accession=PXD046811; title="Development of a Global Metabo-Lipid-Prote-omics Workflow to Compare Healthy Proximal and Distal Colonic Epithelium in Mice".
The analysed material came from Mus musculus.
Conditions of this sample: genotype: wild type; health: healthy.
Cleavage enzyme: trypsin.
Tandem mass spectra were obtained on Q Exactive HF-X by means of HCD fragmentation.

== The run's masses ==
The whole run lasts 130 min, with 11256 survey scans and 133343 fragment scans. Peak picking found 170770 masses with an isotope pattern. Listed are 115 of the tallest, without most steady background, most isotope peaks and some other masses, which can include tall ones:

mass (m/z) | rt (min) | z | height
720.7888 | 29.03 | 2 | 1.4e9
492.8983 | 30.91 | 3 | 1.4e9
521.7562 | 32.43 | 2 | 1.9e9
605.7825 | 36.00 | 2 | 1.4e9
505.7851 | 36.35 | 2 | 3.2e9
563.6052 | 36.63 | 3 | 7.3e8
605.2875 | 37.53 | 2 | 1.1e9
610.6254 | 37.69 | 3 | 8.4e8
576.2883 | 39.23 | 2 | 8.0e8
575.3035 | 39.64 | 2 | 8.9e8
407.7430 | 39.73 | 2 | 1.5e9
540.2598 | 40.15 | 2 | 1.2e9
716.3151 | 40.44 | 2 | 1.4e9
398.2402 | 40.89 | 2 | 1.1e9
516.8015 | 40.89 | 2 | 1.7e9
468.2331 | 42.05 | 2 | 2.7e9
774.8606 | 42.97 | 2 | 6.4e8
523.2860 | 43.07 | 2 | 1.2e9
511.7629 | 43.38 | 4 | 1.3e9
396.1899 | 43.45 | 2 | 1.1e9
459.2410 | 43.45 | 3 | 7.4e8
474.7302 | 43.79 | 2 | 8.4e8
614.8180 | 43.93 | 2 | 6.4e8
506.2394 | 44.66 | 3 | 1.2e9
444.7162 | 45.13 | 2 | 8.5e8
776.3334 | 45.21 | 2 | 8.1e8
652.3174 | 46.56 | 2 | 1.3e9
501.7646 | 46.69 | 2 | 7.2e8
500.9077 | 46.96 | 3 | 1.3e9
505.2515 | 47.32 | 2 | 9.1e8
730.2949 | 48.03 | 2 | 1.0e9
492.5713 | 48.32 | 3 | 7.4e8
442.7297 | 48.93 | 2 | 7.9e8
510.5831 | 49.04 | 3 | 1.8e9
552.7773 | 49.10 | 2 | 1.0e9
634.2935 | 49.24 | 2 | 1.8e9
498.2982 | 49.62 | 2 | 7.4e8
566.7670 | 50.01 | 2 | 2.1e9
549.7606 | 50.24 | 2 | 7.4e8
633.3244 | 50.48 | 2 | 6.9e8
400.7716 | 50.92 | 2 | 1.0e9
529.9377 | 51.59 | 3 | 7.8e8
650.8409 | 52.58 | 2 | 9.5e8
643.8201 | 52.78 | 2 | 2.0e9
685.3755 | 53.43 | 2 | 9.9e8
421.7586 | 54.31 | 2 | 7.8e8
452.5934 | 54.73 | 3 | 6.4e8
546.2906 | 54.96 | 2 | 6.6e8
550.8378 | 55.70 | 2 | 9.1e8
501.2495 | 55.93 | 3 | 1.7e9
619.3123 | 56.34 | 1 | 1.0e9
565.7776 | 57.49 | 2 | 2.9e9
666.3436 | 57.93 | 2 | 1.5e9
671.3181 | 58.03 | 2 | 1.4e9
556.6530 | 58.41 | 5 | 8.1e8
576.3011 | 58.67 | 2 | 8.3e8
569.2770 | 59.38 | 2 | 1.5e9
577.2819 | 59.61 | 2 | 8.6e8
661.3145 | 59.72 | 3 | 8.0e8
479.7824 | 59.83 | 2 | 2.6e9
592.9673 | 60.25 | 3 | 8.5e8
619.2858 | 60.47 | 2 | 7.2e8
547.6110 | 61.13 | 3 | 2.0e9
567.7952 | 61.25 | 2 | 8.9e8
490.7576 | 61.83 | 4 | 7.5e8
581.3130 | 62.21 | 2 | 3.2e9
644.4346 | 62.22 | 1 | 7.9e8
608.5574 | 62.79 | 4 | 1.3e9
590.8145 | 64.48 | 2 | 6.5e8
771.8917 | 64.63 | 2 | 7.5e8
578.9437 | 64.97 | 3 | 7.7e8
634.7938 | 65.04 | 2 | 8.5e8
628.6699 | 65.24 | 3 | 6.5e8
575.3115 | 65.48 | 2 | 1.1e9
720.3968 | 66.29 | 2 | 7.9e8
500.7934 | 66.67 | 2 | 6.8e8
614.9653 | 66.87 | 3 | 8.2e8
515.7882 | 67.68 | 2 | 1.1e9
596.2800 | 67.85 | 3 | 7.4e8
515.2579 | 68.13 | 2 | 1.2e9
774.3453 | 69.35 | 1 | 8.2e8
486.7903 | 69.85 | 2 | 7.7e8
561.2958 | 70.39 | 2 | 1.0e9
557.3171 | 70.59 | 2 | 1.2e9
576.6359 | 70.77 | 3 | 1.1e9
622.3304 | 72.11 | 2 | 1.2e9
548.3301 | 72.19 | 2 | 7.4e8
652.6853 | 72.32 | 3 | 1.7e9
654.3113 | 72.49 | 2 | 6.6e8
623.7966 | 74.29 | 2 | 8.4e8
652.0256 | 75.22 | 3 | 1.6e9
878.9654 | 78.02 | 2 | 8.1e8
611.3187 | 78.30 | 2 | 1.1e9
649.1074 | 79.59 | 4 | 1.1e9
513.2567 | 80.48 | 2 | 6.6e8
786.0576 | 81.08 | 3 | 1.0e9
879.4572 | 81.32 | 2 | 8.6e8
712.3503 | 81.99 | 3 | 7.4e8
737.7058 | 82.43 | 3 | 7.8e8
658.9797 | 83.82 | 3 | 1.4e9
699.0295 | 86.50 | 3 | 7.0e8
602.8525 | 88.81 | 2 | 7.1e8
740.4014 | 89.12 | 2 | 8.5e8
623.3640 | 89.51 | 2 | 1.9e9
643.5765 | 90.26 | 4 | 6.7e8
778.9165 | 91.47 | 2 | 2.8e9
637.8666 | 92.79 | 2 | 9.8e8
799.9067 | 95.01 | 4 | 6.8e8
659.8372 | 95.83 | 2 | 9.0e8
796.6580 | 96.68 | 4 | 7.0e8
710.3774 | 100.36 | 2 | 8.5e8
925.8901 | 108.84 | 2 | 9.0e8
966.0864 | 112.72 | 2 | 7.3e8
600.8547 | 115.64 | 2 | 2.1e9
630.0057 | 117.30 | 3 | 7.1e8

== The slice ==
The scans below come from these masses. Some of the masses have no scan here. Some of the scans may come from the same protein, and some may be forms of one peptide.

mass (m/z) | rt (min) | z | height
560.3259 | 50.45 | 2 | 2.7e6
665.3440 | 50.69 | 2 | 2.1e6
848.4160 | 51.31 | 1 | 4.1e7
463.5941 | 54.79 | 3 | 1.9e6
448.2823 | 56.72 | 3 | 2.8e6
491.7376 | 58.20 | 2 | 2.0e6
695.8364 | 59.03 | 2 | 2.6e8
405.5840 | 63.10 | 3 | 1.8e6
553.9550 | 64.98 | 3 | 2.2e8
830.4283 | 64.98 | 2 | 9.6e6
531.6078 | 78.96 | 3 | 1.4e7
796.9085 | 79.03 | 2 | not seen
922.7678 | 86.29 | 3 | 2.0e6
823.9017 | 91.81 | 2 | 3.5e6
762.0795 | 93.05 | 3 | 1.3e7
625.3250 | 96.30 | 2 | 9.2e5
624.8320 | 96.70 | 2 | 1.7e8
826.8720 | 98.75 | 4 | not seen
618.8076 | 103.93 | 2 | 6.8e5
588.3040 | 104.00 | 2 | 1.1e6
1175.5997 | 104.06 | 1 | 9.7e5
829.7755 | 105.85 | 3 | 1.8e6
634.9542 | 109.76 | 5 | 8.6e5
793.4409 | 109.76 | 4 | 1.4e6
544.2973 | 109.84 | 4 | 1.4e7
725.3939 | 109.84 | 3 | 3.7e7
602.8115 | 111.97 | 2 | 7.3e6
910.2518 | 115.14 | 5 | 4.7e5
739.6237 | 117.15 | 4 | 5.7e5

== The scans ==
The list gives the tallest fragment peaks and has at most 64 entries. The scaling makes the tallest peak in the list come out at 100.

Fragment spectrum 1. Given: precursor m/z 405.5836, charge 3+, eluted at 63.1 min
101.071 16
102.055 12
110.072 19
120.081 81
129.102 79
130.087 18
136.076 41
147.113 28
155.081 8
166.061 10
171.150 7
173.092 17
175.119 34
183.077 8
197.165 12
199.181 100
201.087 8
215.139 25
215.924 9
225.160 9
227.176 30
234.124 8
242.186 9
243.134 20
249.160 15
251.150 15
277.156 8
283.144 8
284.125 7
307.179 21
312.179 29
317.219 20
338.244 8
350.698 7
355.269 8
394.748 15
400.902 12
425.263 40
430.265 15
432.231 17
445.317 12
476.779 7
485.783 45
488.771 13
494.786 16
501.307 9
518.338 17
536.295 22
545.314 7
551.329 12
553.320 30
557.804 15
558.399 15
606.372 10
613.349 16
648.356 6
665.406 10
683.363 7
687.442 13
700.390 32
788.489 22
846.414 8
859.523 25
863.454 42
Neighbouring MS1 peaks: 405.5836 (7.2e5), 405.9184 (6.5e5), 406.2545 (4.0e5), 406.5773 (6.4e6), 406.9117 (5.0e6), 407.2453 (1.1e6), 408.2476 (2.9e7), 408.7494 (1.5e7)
Suggested sequence: LLEATELKGIK
Probability correct: 99%
Close rivals: none
Peak annotations: 147.113 y1 | 317.219 y3 | 445.317 y4 | 558.399 y5 | 687.442 y6 | 788.489 y7 | 394.748 y7^2 | 859.523 y8 | 430.265 y8^2 | 494.786 y9^2 | 551.329 y10^2 | 227.176 b2 | 129.102 y1-18 | 130.087 y1-17 | 242.186 y2-18 | 485.783 y9-18^2 | 199.181 a2 | 102.055 imm E

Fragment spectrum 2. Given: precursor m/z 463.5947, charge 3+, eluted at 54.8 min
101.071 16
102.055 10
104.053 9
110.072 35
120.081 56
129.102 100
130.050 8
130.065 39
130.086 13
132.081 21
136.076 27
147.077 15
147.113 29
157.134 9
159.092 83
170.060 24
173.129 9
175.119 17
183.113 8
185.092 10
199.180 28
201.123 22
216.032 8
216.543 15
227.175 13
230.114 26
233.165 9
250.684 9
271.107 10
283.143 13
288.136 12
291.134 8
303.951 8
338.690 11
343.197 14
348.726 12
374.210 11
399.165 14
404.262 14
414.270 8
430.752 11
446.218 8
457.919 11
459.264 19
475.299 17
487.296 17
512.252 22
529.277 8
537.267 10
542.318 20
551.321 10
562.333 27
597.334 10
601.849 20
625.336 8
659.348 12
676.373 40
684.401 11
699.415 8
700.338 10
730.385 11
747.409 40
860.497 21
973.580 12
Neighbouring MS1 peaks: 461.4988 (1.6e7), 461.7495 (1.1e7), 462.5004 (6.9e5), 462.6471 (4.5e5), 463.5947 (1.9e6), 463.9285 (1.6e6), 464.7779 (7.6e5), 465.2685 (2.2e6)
Suggested sequence: WTQLLANSATRK
Probability correct: 99%
Close rivals: none
Peak annotations: 147.113 y1 | 404.262 y3 | 475.299 y4 | 562.333 y5 | 676.373 y6 | 338.690 y6^2 | 747.409 y7 | 374.210 y7^2 | 860.497 y8 | 430.752 y8^2 | 973.580 y9 | 487.296 y9^2 | 551.321 y10^2 | 601.849 y11^2 | 288.136 b2 | 529.277 b4 | 129.102 y1-18 | 130.086 y1-17 | 659.348 y6-17 | 730.385 y7-17 | 542.318 y10-18^2 | 399.165 b3-17 | 512.252 b4-17 | 625.336 b5-17 | 457.919 p-17^3 | 199.180 int(LL-28) | 227.175 int(LL) | 230.114 int(TQ) | 343.197 int(TQL) | 101.071 imm Q | 159.092 imm W

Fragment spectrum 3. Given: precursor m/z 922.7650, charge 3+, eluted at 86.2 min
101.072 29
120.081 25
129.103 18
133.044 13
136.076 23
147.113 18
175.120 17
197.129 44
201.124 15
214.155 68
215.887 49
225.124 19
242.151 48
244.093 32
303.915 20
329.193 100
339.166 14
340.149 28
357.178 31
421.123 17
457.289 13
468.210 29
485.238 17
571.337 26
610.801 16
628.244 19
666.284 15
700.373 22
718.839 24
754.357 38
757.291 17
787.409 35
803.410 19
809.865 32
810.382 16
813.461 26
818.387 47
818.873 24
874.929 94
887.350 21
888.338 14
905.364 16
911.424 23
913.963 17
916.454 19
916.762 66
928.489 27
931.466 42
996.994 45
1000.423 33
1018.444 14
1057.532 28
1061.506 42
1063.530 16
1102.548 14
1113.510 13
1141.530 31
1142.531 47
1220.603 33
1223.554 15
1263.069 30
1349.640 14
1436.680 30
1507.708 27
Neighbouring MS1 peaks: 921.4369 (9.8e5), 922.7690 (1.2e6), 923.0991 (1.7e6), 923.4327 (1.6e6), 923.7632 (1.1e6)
Suggested sequence: QLDQC(cam)EMILQASEYEDLENKPGR
Probability correct: 99%
Close rivals: none
Peak annotations: 175.120 y1 | 329.193 y3 | 457.289 y4 | 571.337 y5 | 700.373 y6 | 813.461 y7 | 928.489 y8 | 1057.532 y9 | 1220.603 y10 | 610.801 y10^2 | 1349.640 y11 | 1436.680 y12 | 718.839 y12^2 | 1507.708 y13 | 754.357 y13^2 | 818.387 y14^2 | 874.929 y15^2 | 931.466 y16^2 | 996.994 y17^2 | 1061.506 y18^2 | 1141.530 y19^2 | 1263.069 y21^2 | 242.151 b2 | 357.178 b3 | 485.238 b4 | 1018.444 b8 | 225.124 b2-17 | 339.166 b3-18 | 340.149 b3-17 | 468.210 b4-17 | 628.244 b5-17 | 757.291 b6-17 | 887.350 b7-18 | 1000.423 b8-18 | 1113.510 b9-18 | 101.072 a1 | 214.155 a2 | 916.762 p-18^3 | 244.093 int(DQ) | 421.123 int(C(cam)EM) | 133.044 imm C(cam) | 136.076 imm Y

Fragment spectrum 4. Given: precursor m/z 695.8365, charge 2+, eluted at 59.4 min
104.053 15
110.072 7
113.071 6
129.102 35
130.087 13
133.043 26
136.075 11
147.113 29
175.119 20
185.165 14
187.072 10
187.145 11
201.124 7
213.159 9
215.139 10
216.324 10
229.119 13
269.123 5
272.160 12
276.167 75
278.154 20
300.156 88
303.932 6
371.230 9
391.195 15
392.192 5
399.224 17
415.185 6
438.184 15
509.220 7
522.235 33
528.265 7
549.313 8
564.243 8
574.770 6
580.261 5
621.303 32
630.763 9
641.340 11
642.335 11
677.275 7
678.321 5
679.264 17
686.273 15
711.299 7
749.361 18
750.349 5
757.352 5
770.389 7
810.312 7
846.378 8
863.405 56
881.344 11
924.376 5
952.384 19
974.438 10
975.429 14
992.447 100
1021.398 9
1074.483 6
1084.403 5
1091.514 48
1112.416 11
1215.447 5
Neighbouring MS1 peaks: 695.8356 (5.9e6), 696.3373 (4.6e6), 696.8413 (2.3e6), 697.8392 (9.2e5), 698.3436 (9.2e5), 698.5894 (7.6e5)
Suggested sequence: ADIVENQVMDTR
Probability correct: 99%
Close rivals: none
Peak annotations: 175.119 y1 | 276.167 y2 | 391.195 y3 | 522.235 y4 | 621.303 y5 | 749.361 y6 | 863.405 y7 | 992.447 y8 | 1091.514 y9 | 187.072 b2 | 300.156 b3 | 399.224 b4 | 528.265 b5 | 846.378 y7-17 | 974.438 y8-18 | 975.429 y8-17 | 1074.483 y9-17 | 272.160 a3 | 371.230 a4 | 185.165 int(IV-28) | 201.124 int(DI-28) | 213.159 int(IV) | 229.119 int(DI) | 104.053 imm M

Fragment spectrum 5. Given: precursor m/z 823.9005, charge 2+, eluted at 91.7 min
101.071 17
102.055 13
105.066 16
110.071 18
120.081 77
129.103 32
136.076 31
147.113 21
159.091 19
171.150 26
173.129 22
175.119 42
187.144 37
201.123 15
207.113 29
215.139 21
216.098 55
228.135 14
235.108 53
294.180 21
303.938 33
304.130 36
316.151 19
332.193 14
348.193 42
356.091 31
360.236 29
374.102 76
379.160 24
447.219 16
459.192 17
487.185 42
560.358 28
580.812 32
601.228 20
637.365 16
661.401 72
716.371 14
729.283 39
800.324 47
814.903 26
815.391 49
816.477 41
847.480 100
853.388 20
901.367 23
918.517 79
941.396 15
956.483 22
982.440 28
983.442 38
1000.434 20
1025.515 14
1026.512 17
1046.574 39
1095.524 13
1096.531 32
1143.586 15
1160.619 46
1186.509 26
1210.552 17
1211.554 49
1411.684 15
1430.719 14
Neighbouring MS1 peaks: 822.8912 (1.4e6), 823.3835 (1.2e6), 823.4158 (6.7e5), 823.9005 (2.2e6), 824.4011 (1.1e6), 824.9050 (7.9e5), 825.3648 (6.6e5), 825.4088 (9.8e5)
Suggested sequence: C(pyrocam)TELNQAWTSLGKR
Probability correct: 70%
Close rivals: something unlisted (prob. 30%)
Peak annotations: 175.119 y1 | 360.236 y3 | 661.401 y6 | 847.480 y7 | 918.517 y8 | 1046.574 y9 | 1160.619 y10 | 580.812 y10^2 | 374.102 b3 | 487.185 b4 | 601.228 b5 | 729.283 b6 | 800.324 b7 | 1143.586 y10-17 | 356.091 b3-18 | 459.192 a4 | 814.903 p-18^2 | 815.391 p-17^2 | 173.129 int(SL-28) | 201.123 int(SL) | 228.135 int(LN) | 101.071 imm Q | 102.055 imm E | 159.091 imm W

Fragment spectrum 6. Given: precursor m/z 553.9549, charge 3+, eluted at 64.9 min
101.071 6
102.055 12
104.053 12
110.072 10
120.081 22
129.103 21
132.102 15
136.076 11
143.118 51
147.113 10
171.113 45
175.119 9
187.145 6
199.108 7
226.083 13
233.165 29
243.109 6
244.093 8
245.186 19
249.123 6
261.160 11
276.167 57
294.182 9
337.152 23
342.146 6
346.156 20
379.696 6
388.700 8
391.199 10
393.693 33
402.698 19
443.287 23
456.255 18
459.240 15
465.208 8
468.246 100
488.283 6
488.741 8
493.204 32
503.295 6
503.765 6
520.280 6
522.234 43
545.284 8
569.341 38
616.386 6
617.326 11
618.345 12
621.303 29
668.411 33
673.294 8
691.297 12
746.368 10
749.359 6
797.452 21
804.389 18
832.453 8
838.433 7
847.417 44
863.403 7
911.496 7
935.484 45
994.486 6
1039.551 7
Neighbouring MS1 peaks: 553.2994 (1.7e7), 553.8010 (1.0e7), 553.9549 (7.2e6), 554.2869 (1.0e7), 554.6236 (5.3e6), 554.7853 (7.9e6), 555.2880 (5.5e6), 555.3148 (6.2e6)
Against scan 4, this peptide measures about 269.18 Da heavier. The peaks in common include scan 4's y1, y2, y4, y5, y6 and y7. Shifted by that mass: that scan's b2 to 456.255 (b4 here), b3 to 569.341 (b5 here), b4 to 668.411 (b6 here), b5 to 797.452 (b7 here).
Suggested sequence: IRADIVENQVMDTR
Probability correct: 99%
Close rivals: none
Peak annotations: 175.119 y1 | 276.167 y2 | 522.234 y4 | 621.303 y5 | 749.359 y6 | 863.403 y7 | 456.255 b4 | 569.341 b5 | 668.411 b6 | 797.452 b7 | 911.496 b8 | 1039.551 b9 | 520.280 b9^2 | 101.071 imm Q | 102.055 imm E | 104.053 imm M

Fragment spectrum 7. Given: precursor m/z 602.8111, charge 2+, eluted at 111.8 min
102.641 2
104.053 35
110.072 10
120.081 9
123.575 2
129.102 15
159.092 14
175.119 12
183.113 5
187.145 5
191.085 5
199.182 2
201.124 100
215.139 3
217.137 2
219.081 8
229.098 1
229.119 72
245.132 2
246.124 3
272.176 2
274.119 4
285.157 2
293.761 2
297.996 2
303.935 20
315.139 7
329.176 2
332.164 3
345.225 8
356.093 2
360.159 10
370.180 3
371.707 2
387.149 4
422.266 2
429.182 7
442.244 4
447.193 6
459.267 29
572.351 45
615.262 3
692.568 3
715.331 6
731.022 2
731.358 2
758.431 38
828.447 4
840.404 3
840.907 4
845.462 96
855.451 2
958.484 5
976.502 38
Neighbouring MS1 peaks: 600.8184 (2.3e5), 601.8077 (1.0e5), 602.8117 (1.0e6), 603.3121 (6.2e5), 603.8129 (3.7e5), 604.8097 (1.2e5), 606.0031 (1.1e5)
Suggested sequence: DLMSWINGIR
Probability correct: 99%
Close rivals: none
Peak annotations: 175.119 y1 | 345.225 y3 | 459.267 y4 | 572.351 y5 | 758.431 y6 | 845.462 y7 | 976.502 y8 | 229.119 b2 | 360.159 b3 | 447.193 b4 | 442.244 y4-17 | 429.182 b4-18 | 615.262 b5-18 | 201.124 a2 | 332.164 a3 | 191.085 int(MS-28) | 217.137 int(LM-28) | 219.081 int(MS) | 245.132 int(LM) | 246.124 int(SW-28) | 274.119 int(SW) | 285.157 int(ING) | 104.053 imm M | 159.092 imm W

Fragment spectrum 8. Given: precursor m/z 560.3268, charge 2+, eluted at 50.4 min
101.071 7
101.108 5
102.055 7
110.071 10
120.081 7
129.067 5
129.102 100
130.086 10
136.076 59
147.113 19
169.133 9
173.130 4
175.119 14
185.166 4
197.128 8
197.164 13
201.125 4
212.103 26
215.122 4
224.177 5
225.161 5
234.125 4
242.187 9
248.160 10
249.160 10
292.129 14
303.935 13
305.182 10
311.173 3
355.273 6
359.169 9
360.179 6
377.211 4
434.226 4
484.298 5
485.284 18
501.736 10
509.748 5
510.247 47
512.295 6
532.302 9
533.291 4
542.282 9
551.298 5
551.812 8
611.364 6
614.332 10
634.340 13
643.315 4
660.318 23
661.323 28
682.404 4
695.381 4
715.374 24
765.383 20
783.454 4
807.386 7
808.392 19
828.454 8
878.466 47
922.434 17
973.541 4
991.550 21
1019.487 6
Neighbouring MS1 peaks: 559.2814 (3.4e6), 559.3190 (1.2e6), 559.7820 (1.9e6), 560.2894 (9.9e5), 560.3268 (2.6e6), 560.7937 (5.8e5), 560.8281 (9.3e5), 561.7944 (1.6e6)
Suggested sequence: KLLMTVESAK
Probability correct: 99%
Close rivals: none
Peak annotations: 147.113 y1 | 305.182 y3 | 434.226 y4 | 533.291 y5 | 634.340 y6 | 765.383 y7 | 878.466 y8 | 991.550 y9 | 242.187 b2 | 355.273 b3 | 973.541 b9 | 129.102 y1-18 | 130.086 y1-17 | 201.125 y2-17 | 224.177 b2-18 | 225.161 b2-17 | 101.108 a1 | 551.812 p-17^2 | 102.055 imm E

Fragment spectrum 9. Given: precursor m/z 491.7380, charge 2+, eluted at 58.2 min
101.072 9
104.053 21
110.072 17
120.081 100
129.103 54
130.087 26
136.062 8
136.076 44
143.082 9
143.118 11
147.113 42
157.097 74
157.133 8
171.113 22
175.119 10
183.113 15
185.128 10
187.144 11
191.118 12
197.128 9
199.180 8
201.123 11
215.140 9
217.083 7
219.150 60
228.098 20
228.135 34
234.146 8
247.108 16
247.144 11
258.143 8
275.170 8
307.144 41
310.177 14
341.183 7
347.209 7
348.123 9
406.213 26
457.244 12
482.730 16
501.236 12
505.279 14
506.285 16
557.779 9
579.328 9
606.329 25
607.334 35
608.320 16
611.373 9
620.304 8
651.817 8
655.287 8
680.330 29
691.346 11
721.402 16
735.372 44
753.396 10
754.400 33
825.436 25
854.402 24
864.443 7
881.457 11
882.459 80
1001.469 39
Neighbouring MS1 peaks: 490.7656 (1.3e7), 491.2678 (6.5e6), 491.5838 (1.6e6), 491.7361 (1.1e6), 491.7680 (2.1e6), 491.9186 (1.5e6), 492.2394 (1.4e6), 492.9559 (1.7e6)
Suggested sequence: QYAYFYK
Probability correct: 99%
Close rivals: none
Peak annotations: 147.113 y1 | 310.177 y2 | 457.244 y3 | 620.304 y4 | 691.346 y5 | 854.402 y6 | 129.103 y1-18 | 130.087 y1-17 | 655.287 b5-18 | 101.072 a1 | 482.730 p-18^2 | 120.081 imm F | 136.076 imm Y
Probably co-isolated: VGAFTVVC(cam)K (2+), giving 157.097 b2 | 228.135 b3 | 307.144 y2 | 406.213 y3 | 505.279 y4 | 606.329 y5 | 753.396 y6 | 881.457 y8

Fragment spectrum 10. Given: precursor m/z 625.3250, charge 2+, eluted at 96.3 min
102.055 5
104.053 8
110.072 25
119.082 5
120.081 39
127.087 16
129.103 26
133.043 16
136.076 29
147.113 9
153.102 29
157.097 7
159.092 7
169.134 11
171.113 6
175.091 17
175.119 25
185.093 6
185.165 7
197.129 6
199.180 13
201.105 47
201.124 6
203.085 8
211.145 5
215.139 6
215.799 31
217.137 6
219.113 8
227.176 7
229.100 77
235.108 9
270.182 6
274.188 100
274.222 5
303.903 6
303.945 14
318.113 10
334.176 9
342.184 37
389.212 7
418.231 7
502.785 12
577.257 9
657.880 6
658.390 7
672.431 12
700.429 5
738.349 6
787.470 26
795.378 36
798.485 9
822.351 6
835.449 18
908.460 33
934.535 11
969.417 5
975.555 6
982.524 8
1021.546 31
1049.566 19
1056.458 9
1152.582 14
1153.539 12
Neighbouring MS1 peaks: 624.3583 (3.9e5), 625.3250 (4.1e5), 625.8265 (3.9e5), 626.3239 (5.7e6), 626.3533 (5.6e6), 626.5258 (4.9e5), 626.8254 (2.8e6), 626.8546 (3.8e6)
Suggested sequence: PMILGYWN(deam)VR
Probability correct: 99%
Close rivals: none
Peak annotations: 175.119 y1 | 274.188 y2 | 389.212 y3 | 738.349 y5 | 795.378 y6 | 908.460 y7 | 1021.546 y8 | 1152.582 y9 | 229.100 b2 | 342.184 b3 | 201.105 a2 | 171.113 int(LG) | 199.180 int(IL-28) | 227.176 int(IL) | 334.176 int(LGY) | 104.053 imm M | 136.076 imm Y | 159.092 imm W

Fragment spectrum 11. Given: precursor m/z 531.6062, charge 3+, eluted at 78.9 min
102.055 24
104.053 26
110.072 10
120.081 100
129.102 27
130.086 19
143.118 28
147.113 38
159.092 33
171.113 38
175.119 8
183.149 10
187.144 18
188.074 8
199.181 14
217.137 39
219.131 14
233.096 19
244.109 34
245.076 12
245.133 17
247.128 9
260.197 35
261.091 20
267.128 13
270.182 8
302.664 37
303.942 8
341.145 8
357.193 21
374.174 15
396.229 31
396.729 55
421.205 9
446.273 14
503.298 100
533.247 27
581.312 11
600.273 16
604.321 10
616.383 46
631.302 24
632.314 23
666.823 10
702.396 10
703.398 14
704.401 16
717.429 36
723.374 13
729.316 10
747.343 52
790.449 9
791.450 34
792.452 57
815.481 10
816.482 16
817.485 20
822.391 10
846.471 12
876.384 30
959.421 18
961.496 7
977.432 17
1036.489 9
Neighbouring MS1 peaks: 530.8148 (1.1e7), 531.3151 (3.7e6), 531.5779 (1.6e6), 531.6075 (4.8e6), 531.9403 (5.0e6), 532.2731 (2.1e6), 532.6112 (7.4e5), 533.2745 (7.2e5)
Suggested sequence: FNRDVDETIGWIK
Probability correct: 99%
Close rivals: none
Peak annotations: 147.113 y1 | 260.197 y2 | 446.273 y3 | 503.298 y4 | 616.383 y5 | 717.429 y6 | 846.471 y7 | 961.496 y8 | 723.374 y12^2 | 533.247 b4 | 267.128 b4^2 | 632.314 b5 | 747.343 b6 | 374.174 b6^2 | 876.384 b7 | 977.432 b8 | 129.102 y1-18 | 130.086 y1-17 | 244.109 b2-18 | 959.421 b8-18 | 604.321 a5 | 143.118 int(IG-28) | 171.113 int(IG) | 245.076 int(DE) | 357.193 int(IGW) | 102.055 imm E | 120.081 imm F | 159.092 imm W

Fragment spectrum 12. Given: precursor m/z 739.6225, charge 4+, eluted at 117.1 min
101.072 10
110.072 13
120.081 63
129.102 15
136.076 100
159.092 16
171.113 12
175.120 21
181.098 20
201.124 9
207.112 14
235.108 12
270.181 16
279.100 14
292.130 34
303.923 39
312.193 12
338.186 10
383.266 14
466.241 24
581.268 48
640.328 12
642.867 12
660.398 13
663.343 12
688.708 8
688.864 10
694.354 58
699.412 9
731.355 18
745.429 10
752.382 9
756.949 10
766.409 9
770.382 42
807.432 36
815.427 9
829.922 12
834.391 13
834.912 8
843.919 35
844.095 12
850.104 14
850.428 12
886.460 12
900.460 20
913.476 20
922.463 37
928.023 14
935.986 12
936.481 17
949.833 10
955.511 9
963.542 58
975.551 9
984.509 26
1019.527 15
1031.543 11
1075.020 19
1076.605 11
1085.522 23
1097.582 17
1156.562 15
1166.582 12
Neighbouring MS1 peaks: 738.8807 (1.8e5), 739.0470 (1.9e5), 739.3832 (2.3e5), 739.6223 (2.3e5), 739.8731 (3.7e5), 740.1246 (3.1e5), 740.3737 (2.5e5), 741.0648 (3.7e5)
Suggested sequence: RPW(kyn)FAGDKVTYVDFLAYDILDQYR
Probability correct: 80%
Close rivals: something unlisted (prob. 20%)
Peak annotations: 175.120 y1 | 338.186 y2 | 466.241 y3 | 581.268 y4 | 694.354 y5 | 807.432 y6 | 922.463 y7 | 1085.522 y8 | 1156.562 y9 | 834.391 b7 | 663.343 b11^2 | 770.382 b13^2 | 843.919 b14^2 | 900.460 b15^2 | 935.986 b16^2 | 1075.020 b18^2 | 834.912 b14-18^2 | 201.124 int(VT) | 207.112 int(AY-28) | 235.108 int(AY) | 279.100 int(YD) | 292.130 int(QY) | 101.072 imm Q | 120.081 imm F | 136.076 imm Y | 159.092 imm W | 936.481 b16^2 iso1

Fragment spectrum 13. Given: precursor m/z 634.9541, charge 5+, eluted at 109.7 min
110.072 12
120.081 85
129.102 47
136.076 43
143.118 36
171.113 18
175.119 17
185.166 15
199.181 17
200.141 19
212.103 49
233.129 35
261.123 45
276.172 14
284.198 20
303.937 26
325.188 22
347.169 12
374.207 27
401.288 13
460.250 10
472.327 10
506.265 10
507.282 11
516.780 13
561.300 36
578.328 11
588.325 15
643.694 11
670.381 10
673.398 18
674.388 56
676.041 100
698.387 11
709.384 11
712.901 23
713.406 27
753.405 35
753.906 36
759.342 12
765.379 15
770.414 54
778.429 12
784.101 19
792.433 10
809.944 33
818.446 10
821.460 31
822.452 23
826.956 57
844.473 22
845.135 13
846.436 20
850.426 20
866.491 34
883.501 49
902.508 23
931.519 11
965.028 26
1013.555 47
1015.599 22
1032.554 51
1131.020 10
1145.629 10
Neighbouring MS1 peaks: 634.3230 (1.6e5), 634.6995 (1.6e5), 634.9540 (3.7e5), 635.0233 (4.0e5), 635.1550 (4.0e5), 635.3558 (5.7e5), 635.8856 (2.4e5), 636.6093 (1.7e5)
Suggested sequence: FKLGLDFPNLPYLIDGSHKITQSNAILR
Probability correct: 99%
Close rivals: none
Peak annotations: 175.119 y1 | 401.288 y3 | 472.327 y4 | 673.398 y6 | 902.508 y8 | 1015.599 y9 | 712.901 y13^2 | 770.414 y14^2 | 826.956 y15^2 | 883.501 y16^2 | 965.028 y17^2 | 643.694 y17^3 | 1013.555 y18^2 | 676.041 y18^3 | 784.101 y21^3 | 276.172 b2 | 674.388 b6 | 821.460 b7 | 1032.554 b9 | 516.780 b9^2 | 1145.629 b10 | 818.446 y15-17^2 | 143.118 int(LG-28) | 171.113 int(LG) | 212.103 int(PN) | 233.129 int(PY-28) | 261.123 int(PY) | 284.198 int(LGL) | 325.188 int(PNL) | 374.207 int(LPY) | 698.387 int(PNLPYL) | 110.072 imm H | 120.081 imm F | 136.076 imm Y | 713.406 y13^2 iso1
Probably co-isolated: AGKDLVSSLTSGLLTIGDR (3+), giving 347.169 y3 | 460.250 y4 | 561.300 y5 | 931.519 y9

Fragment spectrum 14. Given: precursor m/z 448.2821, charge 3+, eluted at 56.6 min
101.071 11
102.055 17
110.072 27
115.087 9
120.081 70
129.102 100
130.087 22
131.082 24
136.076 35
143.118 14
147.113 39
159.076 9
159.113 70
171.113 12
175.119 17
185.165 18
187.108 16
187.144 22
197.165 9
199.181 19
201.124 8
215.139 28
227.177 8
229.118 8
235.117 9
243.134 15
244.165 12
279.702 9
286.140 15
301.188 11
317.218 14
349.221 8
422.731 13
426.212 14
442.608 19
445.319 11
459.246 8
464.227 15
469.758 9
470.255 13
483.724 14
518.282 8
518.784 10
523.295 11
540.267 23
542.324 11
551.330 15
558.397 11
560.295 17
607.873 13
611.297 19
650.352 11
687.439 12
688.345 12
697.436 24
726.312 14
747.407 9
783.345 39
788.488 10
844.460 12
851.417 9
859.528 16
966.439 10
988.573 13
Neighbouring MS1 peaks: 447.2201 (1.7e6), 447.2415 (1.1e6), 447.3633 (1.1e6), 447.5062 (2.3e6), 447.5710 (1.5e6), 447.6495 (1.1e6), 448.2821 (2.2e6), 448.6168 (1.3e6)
Against scan 1, this peptide measures about 128.10 Da heavier. The peaks in common include that scan's y1, y3, y4, y5, y6, y7, y8 and y10^2.
Suggested sequence: KLLEATELKGIK
Probability correct: 99%
Close rivals: none
Peak annotations: 147.113 y1 | 317.218 y3 | 159.113 y3^2 | 445.319 y4 | 558.397 y5 | 279.702 y5^2 | 687.439 y6 | 788.488 y7 | 859.528 y8 | 988.573 y9 | 551.330 y10^2 | 607.873 y11^2 | 542.324 b10^2 | 129.102 y1-18 | 130.087 y1-17 | 442.608 p-17^3 | 102.055 imm E

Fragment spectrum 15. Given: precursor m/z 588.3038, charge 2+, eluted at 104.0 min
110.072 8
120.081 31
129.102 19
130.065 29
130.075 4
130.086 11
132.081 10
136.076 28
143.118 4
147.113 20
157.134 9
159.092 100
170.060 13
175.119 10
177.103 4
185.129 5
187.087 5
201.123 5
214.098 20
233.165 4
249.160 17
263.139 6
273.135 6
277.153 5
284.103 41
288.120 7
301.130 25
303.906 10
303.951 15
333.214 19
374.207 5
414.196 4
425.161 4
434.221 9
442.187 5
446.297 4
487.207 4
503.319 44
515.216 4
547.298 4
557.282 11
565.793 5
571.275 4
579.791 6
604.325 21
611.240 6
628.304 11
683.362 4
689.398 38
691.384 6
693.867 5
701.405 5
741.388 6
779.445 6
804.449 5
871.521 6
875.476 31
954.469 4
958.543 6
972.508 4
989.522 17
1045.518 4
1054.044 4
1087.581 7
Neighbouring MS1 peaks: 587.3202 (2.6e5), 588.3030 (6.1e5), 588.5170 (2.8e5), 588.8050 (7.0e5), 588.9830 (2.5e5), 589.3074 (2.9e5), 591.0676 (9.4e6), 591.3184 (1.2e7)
Suggested sequence: WNWWGLSVK
Probability correct: 99%
Close rivals: none
Peak annotations: 147.113 y1 | 333.214 y3 | 446.297 y4 | 503.319 y5 | 689.398 y6 | 875.476 y7 | 989.522 y8 | 301.130 b2 | 487.207 b3 | 129.102 y1-18 | 130.086 y1-17 | 284.103 b2-17 | 273.135 a2 | 579.791 p-17^2 | 201.123 int(LS) | 159.092 imm W

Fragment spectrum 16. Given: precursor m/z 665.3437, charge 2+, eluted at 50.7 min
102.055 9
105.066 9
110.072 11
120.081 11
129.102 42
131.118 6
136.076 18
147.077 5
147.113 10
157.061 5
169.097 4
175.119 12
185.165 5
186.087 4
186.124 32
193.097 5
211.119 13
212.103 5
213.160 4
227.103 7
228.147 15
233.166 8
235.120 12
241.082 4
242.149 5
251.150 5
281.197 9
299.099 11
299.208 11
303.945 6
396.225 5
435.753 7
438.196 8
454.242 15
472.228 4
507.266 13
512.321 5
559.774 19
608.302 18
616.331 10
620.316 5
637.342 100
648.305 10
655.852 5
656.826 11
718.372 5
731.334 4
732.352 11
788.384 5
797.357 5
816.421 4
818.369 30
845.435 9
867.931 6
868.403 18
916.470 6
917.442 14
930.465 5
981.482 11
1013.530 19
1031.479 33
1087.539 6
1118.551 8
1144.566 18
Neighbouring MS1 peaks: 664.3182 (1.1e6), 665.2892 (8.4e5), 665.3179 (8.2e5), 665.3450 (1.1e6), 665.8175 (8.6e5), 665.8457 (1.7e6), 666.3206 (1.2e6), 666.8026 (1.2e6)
Suggested sequence: GKINVSEYTYR
Probability correct: 99%
Close rivals: none
Peak annotations: 175.119 y1 | 731.334 y5 | 818.369 y6 | 917.442 y7 | 1031.479 y8 | 1144.566 y9 | 186.124 b2 | 299.208 b3 | 512.321 b5 | 169.097 b2-17 | 281.197 b3-18 | 396.225 b4-17 | 656.826 p-17^2 | 102.055 imm E | 136.076 imm Y
Probably co-isolated: DPHLAC(cam)VAYER (2+), giving 797.357 y6 | 868.403 y7 | 981.482 y8 | 1118.551 y9

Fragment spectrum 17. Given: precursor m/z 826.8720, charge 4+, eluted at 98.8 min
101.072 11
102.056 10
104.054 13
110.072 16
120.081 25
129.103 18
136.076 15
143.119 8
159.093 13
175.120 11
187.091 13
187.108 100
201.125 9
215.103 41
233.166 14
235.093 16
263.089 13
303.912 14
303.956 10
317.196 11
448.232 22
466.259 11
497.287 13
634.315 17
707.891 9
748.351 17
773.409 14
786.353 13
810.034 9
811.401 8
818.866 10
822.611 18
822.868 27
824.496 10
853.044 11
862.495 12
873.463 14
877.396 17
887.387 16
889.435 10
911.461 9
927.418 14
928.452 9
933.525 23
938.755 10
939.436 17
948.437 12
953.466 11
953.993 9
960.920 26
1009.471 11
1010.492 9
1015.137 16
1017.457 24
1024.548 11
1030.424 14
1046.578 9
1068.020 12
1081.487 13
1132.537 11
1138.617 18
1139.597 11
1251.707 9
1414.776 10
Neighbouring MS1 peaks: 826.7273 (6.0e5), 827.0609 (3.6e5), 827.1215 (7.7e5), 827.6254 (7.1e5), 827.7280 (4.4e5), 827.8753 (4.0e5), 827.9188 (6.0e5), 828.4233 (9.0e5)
Suggested sequence: MMLDHC(cam)LELQLFHRDC(cam)EQAENWMAAR
Probability correct: 99%
Close rivals: none
Peak annotations: 175.120 y1 | 317.196 y3 | 448.232 y4 | 634.315 y5 | 748.351 y6 | 877.396 y7 | 948.437 y8 | 818.866 y13^2 | 887.387 y14^2 | 960.920 y15^2 | 1017.457 y16^2 | 1081.487 y17^2 | 938.755 y22^3 | 263.089 b2 | 1030.424 b8 | 786.353 b18^3 | 810.034 b19^3 | 853.044 b20^3 | 235.093 a2 | 822.611 p-17^4 | 101.072 imm Q | 102.056 imm E | 104.054 imm M | 110.072 imm H | 120.081 imm F | 159.093 imm W | 822.868 p-17^4 iso1

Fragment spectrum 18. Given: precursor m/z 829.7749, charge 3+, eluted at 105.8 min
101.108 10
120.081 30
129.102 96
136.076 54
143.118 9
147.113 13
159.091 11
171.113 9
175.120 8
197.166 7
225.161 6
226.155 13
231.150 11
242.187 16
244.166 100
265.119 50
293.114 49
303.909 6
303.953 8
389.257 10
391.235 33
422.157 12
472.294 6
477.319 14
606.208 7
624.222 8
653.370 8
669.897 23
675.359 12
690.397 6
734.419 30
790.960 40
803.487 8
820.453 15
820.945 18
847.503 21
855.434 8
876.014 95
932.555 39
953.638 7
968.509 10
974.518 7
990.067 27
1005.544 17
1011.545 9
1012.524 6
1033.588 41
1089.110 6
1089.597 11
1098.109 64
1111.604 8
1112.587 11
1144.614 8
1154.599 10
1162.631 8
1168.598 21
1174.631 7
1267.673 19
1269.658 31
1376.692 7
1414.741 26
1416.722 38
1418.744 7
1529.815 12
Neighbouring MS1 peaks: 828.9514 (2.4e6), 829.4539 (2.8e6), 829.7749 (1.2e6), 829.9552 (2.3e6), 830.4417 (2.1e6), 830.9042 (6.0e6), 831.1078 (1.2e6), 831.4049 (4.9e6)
Suggested sequence: YEESDLGLLEGGVGDSRLPLVLR
Probability correct: 99%
Close rivals: none
Peak annotations: 175.120 y1 | 477.319 y8^2 | 669.897 y13^2 | 734.419 y14^2 | 790.960 y15^2 | 847.503 y16^2 | 876.014 y17^2 | 932.555 y18^2 | 990.067 y19^2 | 1033.588 y20^2 | 1098.109 y21^2 | 1162.631 y22^2 | 293.114 b2 | 422.157 b3 | 624.222 b5 | 1089.110 y21-18^2 | 1089.597 y21-17^2 | 606.208 b5-18 | 265.119 a2 | 143.118 int(LG-28) | 171.113 int(LG) | 136.076 imm Y
Probably co-isolated: KLFTYSDIWLFPK (2+), giving 147.113 y1 | 242.187 b2 | 244.166 y2 | 389.257 b3 | 391.235 y3 | 653.370 b5 | 690.397 y5 | 803.487 y6 | 968.509 b8 | 1005.544 y8 | 1267.673 b10 | 1269.658 y10 | 1414.741 b11 | 1416.722 y11 | 1529.815 y12

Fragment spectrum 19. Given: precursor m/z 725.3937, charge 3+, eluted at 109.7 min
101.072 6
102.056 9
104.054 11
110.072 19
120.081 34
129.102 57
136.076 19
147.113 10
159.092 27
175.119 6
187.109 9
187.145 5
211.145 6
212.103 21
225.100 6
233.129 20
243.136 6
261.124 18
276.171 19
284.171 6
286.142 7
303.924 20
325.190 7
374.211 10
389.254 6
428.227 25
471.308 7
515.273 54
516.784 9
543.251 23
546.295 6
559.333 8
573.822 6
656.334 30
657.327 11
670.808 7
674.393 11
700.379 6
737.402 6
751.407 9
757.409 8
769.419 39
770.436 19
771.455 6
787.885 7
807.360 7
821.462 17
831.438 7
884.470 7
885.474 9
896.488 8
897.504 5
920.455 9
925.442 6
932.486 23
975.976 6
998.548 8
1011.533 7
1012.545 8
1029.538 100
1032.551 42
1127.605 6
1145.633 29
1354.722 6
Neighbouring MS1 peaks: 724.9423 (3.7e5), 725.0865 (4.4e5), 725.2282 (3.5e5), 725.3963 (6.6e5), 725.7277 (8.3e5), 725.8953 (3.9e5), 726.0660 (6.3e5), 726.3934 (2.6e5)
Against scan 13, the neutral mass is about 996.57 Da lighter. Recurring here: scan 13's b2, b6, b7, b9, b9^2 and b10. Moved by the same mass, divided by the ion's charge: scan 13's y18^2 to 515.273 (y9^2 here).
Suggested sequence: FKLGLDFPNLPYLIDGSHK
Probability correct: 99%
Close rivals: none
Peak annotations: 147.113 y1 | 284.171 y2 | 428.227 y4 | 543.251 y5 | 656.334 y6 | 769.419 y7 | 932.486 y8 | 1029.538 y9 | 515.273 y9^2 | 276.171 b2 | 389.254 b3 | 674.393 b6 | 821.462 b7 | 1032.551 b9 | 516.784 b9^2 | 1145.633 b10 | 129.102 y1-18 | 751.407 y7-18 | 1011.533 y9-18 | 884.470 y16-18^2 | 1127.605 b10-18 | 211.145 int(LP) | 212.103 int(PN) | 225.100 int(SH) | 233.129 int(PY-28) | 261.124 int(PY) | 286.142 int(GLD) | 325.190 int(PNL) | 374.211 int(LPY) | 110.072 imm H | 120.081 imm F | 136.076 imm Y | 1012.545 y9-18 iso1

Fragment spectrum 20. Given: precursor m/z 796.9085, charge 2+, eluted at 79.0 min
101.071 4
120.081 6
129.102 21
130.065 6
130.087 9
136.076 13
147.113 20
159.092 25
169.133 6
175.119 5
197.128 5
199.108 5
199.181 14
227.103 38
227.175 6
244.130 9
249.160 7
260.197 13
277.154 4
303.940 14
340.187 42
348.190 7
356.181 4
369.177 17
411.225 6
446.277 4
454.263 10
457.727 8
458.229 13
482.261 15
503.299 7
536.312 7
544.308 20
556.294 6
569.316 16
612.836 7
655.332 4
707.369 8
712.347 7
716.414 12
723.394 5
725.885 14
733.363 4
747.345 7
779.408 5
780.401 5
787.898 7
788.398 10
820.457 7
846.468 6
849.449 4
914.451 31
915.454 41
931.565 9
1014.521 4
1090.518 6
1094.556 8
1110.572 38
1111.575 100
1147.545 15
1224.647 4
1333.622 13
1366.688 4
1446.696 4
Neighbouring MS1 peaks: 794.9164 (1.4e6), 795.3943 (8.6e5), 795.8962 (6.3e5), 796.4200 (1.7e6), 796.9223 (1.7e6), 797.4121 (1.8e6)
Same neutral mass as scan 11, at another charge and at about the same time. The peaks in common include scan 11's b6, y1, y2, y3, y4 and y7.
Suggested sequence: FNRDVDETIGWIK
Probability correct: 90%
Close rivals: none
Peak annotations: 147.113 y1 | 260.197 y2 | 446.277 y3 | 503.299 y4 | 846.468 y7 | 747.345 b6 | 1090.518 b9 | 1147.545 b10 | 1333.622 b11 | 1446.696 b12 | 129.102 y1-18 | 130.087 y1-17 | 787.898 p-18^2 | 788.398 p-17^2 | 120.081 imm F | 159.092 imm W

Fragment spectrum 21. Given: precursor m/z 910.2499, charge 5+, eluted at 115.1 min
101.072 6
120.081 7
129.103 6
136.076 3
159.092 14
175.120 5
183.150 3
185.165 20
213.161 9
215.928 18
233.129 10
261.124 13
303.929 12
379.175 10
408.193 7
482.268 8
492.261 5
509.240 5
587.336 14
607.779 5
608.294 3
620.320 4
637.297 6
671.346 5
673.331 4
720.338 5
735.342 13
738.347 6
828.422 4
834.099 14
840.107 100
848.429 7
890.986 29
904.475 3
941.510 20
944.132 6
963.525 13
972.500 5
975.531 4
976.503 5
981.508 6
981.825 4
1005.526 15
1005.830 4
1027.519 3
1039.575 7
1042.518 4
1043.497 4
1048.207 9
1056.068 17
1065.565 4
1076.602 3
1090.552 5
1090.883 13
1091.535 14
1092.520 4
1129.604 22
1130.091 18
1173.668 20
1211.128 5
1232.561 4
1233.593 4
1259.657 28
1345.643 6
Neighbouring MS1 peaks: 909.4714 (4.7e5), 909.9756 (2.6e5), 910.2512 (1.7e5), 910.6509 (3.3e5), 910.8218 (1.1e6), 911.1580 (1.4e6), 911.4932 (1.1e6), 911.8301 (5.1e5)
Suggested sequence: KIEDLGAAMEEALILDNKYTEHSTVGLAQQWDQLDQLGM(ox)R picked at isotope +1
Probability correct: 50%
Close rivals: KIEDLGAAMEEALILDN(deam)KYTEHSTVGLAQQWDQLDQLGM(ox)R (prob. 20%); something unlisted (prob. 30%)
The extra dalton could be deamidation or an isotope peak.
Peak annotations for the first candidate: 175.120 y1 | 379.175 y3 | 492.261 y4 | 620.320 y5 | 735.342 y6 | 848.429 y7 | 976.503 y8 | 1091.535 y9 | 981.508 b27^3 | 1090.552 b30^3 | 1233.593 b33^3 | 671.346 y6-64 | 1027.519 y9-64 | 101.072 imm Q | 136.076 imm Y | 159.092 imm W | 1090.883 b30^3 iso1

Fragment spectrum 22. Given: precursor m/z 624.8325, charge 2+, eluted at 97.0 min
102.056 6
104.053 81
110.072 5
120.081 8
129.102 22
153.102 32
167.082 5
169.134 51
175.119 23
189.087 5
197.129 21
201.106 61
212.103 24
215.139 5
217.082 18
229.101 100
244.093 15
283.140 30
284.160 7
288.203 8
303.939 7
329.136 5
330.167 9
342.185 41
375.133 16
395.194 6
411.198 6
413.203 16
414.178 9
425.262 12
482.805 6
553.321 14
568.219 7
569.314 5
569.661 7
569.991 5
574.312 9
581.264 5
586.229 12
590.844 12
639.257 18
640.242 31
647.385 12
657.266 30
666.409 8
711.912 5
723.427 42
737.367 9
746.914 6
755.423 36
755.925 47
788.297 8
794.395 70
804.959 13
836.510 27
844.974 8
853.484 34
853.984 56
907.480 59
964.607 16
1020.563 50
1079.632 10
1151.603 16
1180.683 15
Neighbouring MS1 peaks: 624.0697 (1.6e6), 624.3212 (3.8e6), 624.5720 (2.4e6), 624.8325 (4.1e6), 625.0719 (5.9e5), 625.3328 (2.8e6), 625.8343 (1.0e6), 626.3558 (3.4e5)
Relative to scan 10, the neutral mass is about 0.99 Da lighter. Recurring here: that scan's b2, b3 and y1. Shifted by that mass: scan 10's y5 to 737.367, y6 to 794.395, y7 to 907.480, y8 to 1020.563, y9 to 1151.603.
Suggested sequence: PMILGYWNVR
Probability correct: 99%
Close rivals: none
Peak annotations: 175.119 y1 | 574.312 y4 | 737.367 y5 | 794.395 y6 | 907.480 y7 | 1020.563 y8 | 1151.603 y9 | 229.101 b2 | 342.185 b3 | 201.106 a2 | 104.053 imm M
Probably co-isolated: QDMPNAMPVSELTDKLGLQHLR (4+), giving 244.093 b2 | 288.203 y2 | 375.133 b3 | 425.262 y3 | 553.321 y4 | 586.229 b5 | 657.266 b6 | 666.409 y5 | 723.427 y6 | 836.510 y7 | 964.607 y8 | 1079.632 y9 | 1180.683 y10

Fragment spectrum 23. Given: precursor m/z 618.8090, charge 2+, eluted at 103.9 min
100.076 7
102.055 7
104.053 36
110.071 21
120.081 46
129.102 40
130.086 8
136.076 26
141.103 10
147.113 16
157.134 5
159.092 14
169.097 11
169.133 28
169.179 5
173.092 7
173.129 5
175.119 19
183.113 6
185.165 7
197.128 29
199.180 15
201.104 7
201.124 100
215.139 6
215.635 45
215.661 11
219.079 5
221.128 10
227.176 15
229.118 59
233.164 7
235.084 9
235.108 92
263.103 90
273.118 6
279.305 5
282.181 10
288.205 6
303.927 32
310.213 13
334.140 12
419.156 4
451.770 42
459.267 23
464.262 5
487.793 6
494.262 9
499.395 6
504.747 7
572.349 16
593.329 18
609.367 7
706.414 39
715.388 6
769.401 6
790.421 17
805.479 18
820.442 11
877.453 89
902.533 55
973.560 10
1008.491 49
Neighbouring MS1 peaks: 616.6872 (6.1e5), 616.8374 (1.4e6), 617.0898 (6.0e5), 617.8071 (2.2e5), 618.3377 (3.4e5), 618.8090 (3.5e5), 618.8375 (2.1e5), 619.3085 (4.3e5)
Against scan 7, the neutral mass is about 32.00 Da heavier. The peaks in common include that scan's b2, y1, y4 and y5. Shifted by that mass: scan 7's y6 to 790.421, y7 to 877.453, y8 to 1008.491.
Suggested sequence: DLMSW(diox)INGIR
Probability correct: 90%
Close rivals: none
Peak annotations: 175.119 y1 | 288.205 y2 | 459.267 y4 | 572.349 y5 | 790.421 y6 | 877.453 y7 | 1008.491 y8 | 504.747 y8^2 | 229.118 b2 | 201.124 a2 | 104.053 imm M | 159.092 imm W

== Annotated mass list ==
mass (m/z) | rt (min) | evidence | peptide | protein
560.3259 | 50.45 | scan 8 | KLLMTVESAK | Setd3
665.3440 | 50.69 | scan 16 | GKINVSEYTYR | Gucy1b1
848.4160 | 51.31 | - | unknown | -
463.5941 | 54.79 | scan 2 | WTQLLANSATRK | Sptan1
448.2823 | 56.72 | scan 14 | KLLEATELKGIK | Sptan1
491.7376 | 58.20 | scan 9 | QYAYFYK | Setd3
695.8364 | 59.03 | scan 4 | ADIVENQVMDTR | Gstm1
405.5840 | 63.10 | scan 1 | LLEATELKGIK | Sptan1
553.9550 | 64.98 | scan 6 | IRADIVENQVMDTR | Gstm1
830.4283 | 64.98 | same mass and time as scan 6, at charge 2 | IRADIVENQVMDTR | Gstm1
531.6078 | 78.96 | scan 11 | FNRDVDETIGWIK | Sptan1
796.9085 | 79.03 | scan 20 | FNRDVDETIGWIK | Sptan1
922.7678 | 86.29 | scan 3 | QLDQC(cam)EMILQASEYEDLENKPGR | Hddc2
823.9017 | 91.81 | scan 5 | C(pyrocam)TELNQAWTSLGKR (uncertain) | Sptan1, if the peptide is right
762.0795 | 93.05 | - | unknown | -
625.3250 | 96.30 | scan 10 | PMILGYWN(deam)VR | Gstm1
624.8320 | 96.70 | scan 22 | PMILGYWNVR | Gstm1
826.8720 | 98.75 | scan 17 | MMLDHC(cam)LELQLFHRDC(cam)EQAENWMAAR | Sptan1
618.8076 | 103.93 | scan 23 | DLMSW(diox)INGIR | Sptan1
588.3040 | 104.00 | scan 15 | WNWWGLSVK | Cela3b
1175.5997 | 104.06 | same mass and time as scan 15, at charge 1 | WNWWGLSVK | Cela3b
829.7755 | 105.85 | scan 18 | YEESDLGLLEGGVGDSRLPLVLR | Setd3
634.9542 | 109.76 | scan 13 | FKLGLDFPNLPYLIDGSHKITQSNAILR | Gstm1 (or a close relative)
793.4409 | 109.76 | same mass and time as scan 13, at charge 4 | FKLGLDFPNLPYLIDGSHKITQSNAILR | Gstm1 (or a close relative)
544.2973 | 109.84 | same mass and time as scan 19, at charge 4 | FKLGLDFPNLPYLIDGSHK | Gstm1 (or a close relative)
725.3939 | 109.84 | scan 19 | FKLGLDFPNLPYLIDGSHK | Gstm1 (or a close relative)
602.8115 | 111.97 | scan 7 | DLMSWINGIR | Sptan1
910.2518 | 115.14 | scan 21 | KIEDLGAAMEEALILDNKYTEHSTVGLAQQWDQLDQLGM(ox)R picked at isotope +1 (uncertain) | Sptan1, if the peptide is right
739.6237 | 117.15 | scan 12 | RPW(kyn)FAGDKVTYVDFLAYDILDQYR (uncertain) | Gstm1 (or a close relative), if the peptide is right

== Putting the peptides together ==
- Scans 1, 2, 7, 11, 14, 17, 20 and 23: 6 peptides of Spectrin alpha chain, non-erythrocytic 1 (Sptan1, P16546). These scans cover residues 260-272, 662-673, 1350-1359, 1439-1464 and 2065-2076 of its 2472 residues. Scans 5 and 21 may belong here too.
- Scans 4, 6, 10, 13, 19 and 22: 5 peptides of Glutathione S-transferase Mu 1 (Gstm1, P10649). These scans cover residues 2-11, 51-78 and 95-108 of its 218 residues. 2 of the peptides could also come from a close relative. Scan 12 may belong here too.
- Scans 8, 9 and 18: 3 peptides of Actin-histidine N-methyltransferase (Setd3, Q91WC0). These scans cover residues 126-135, 216-222 and 502-524 of its 594 residues.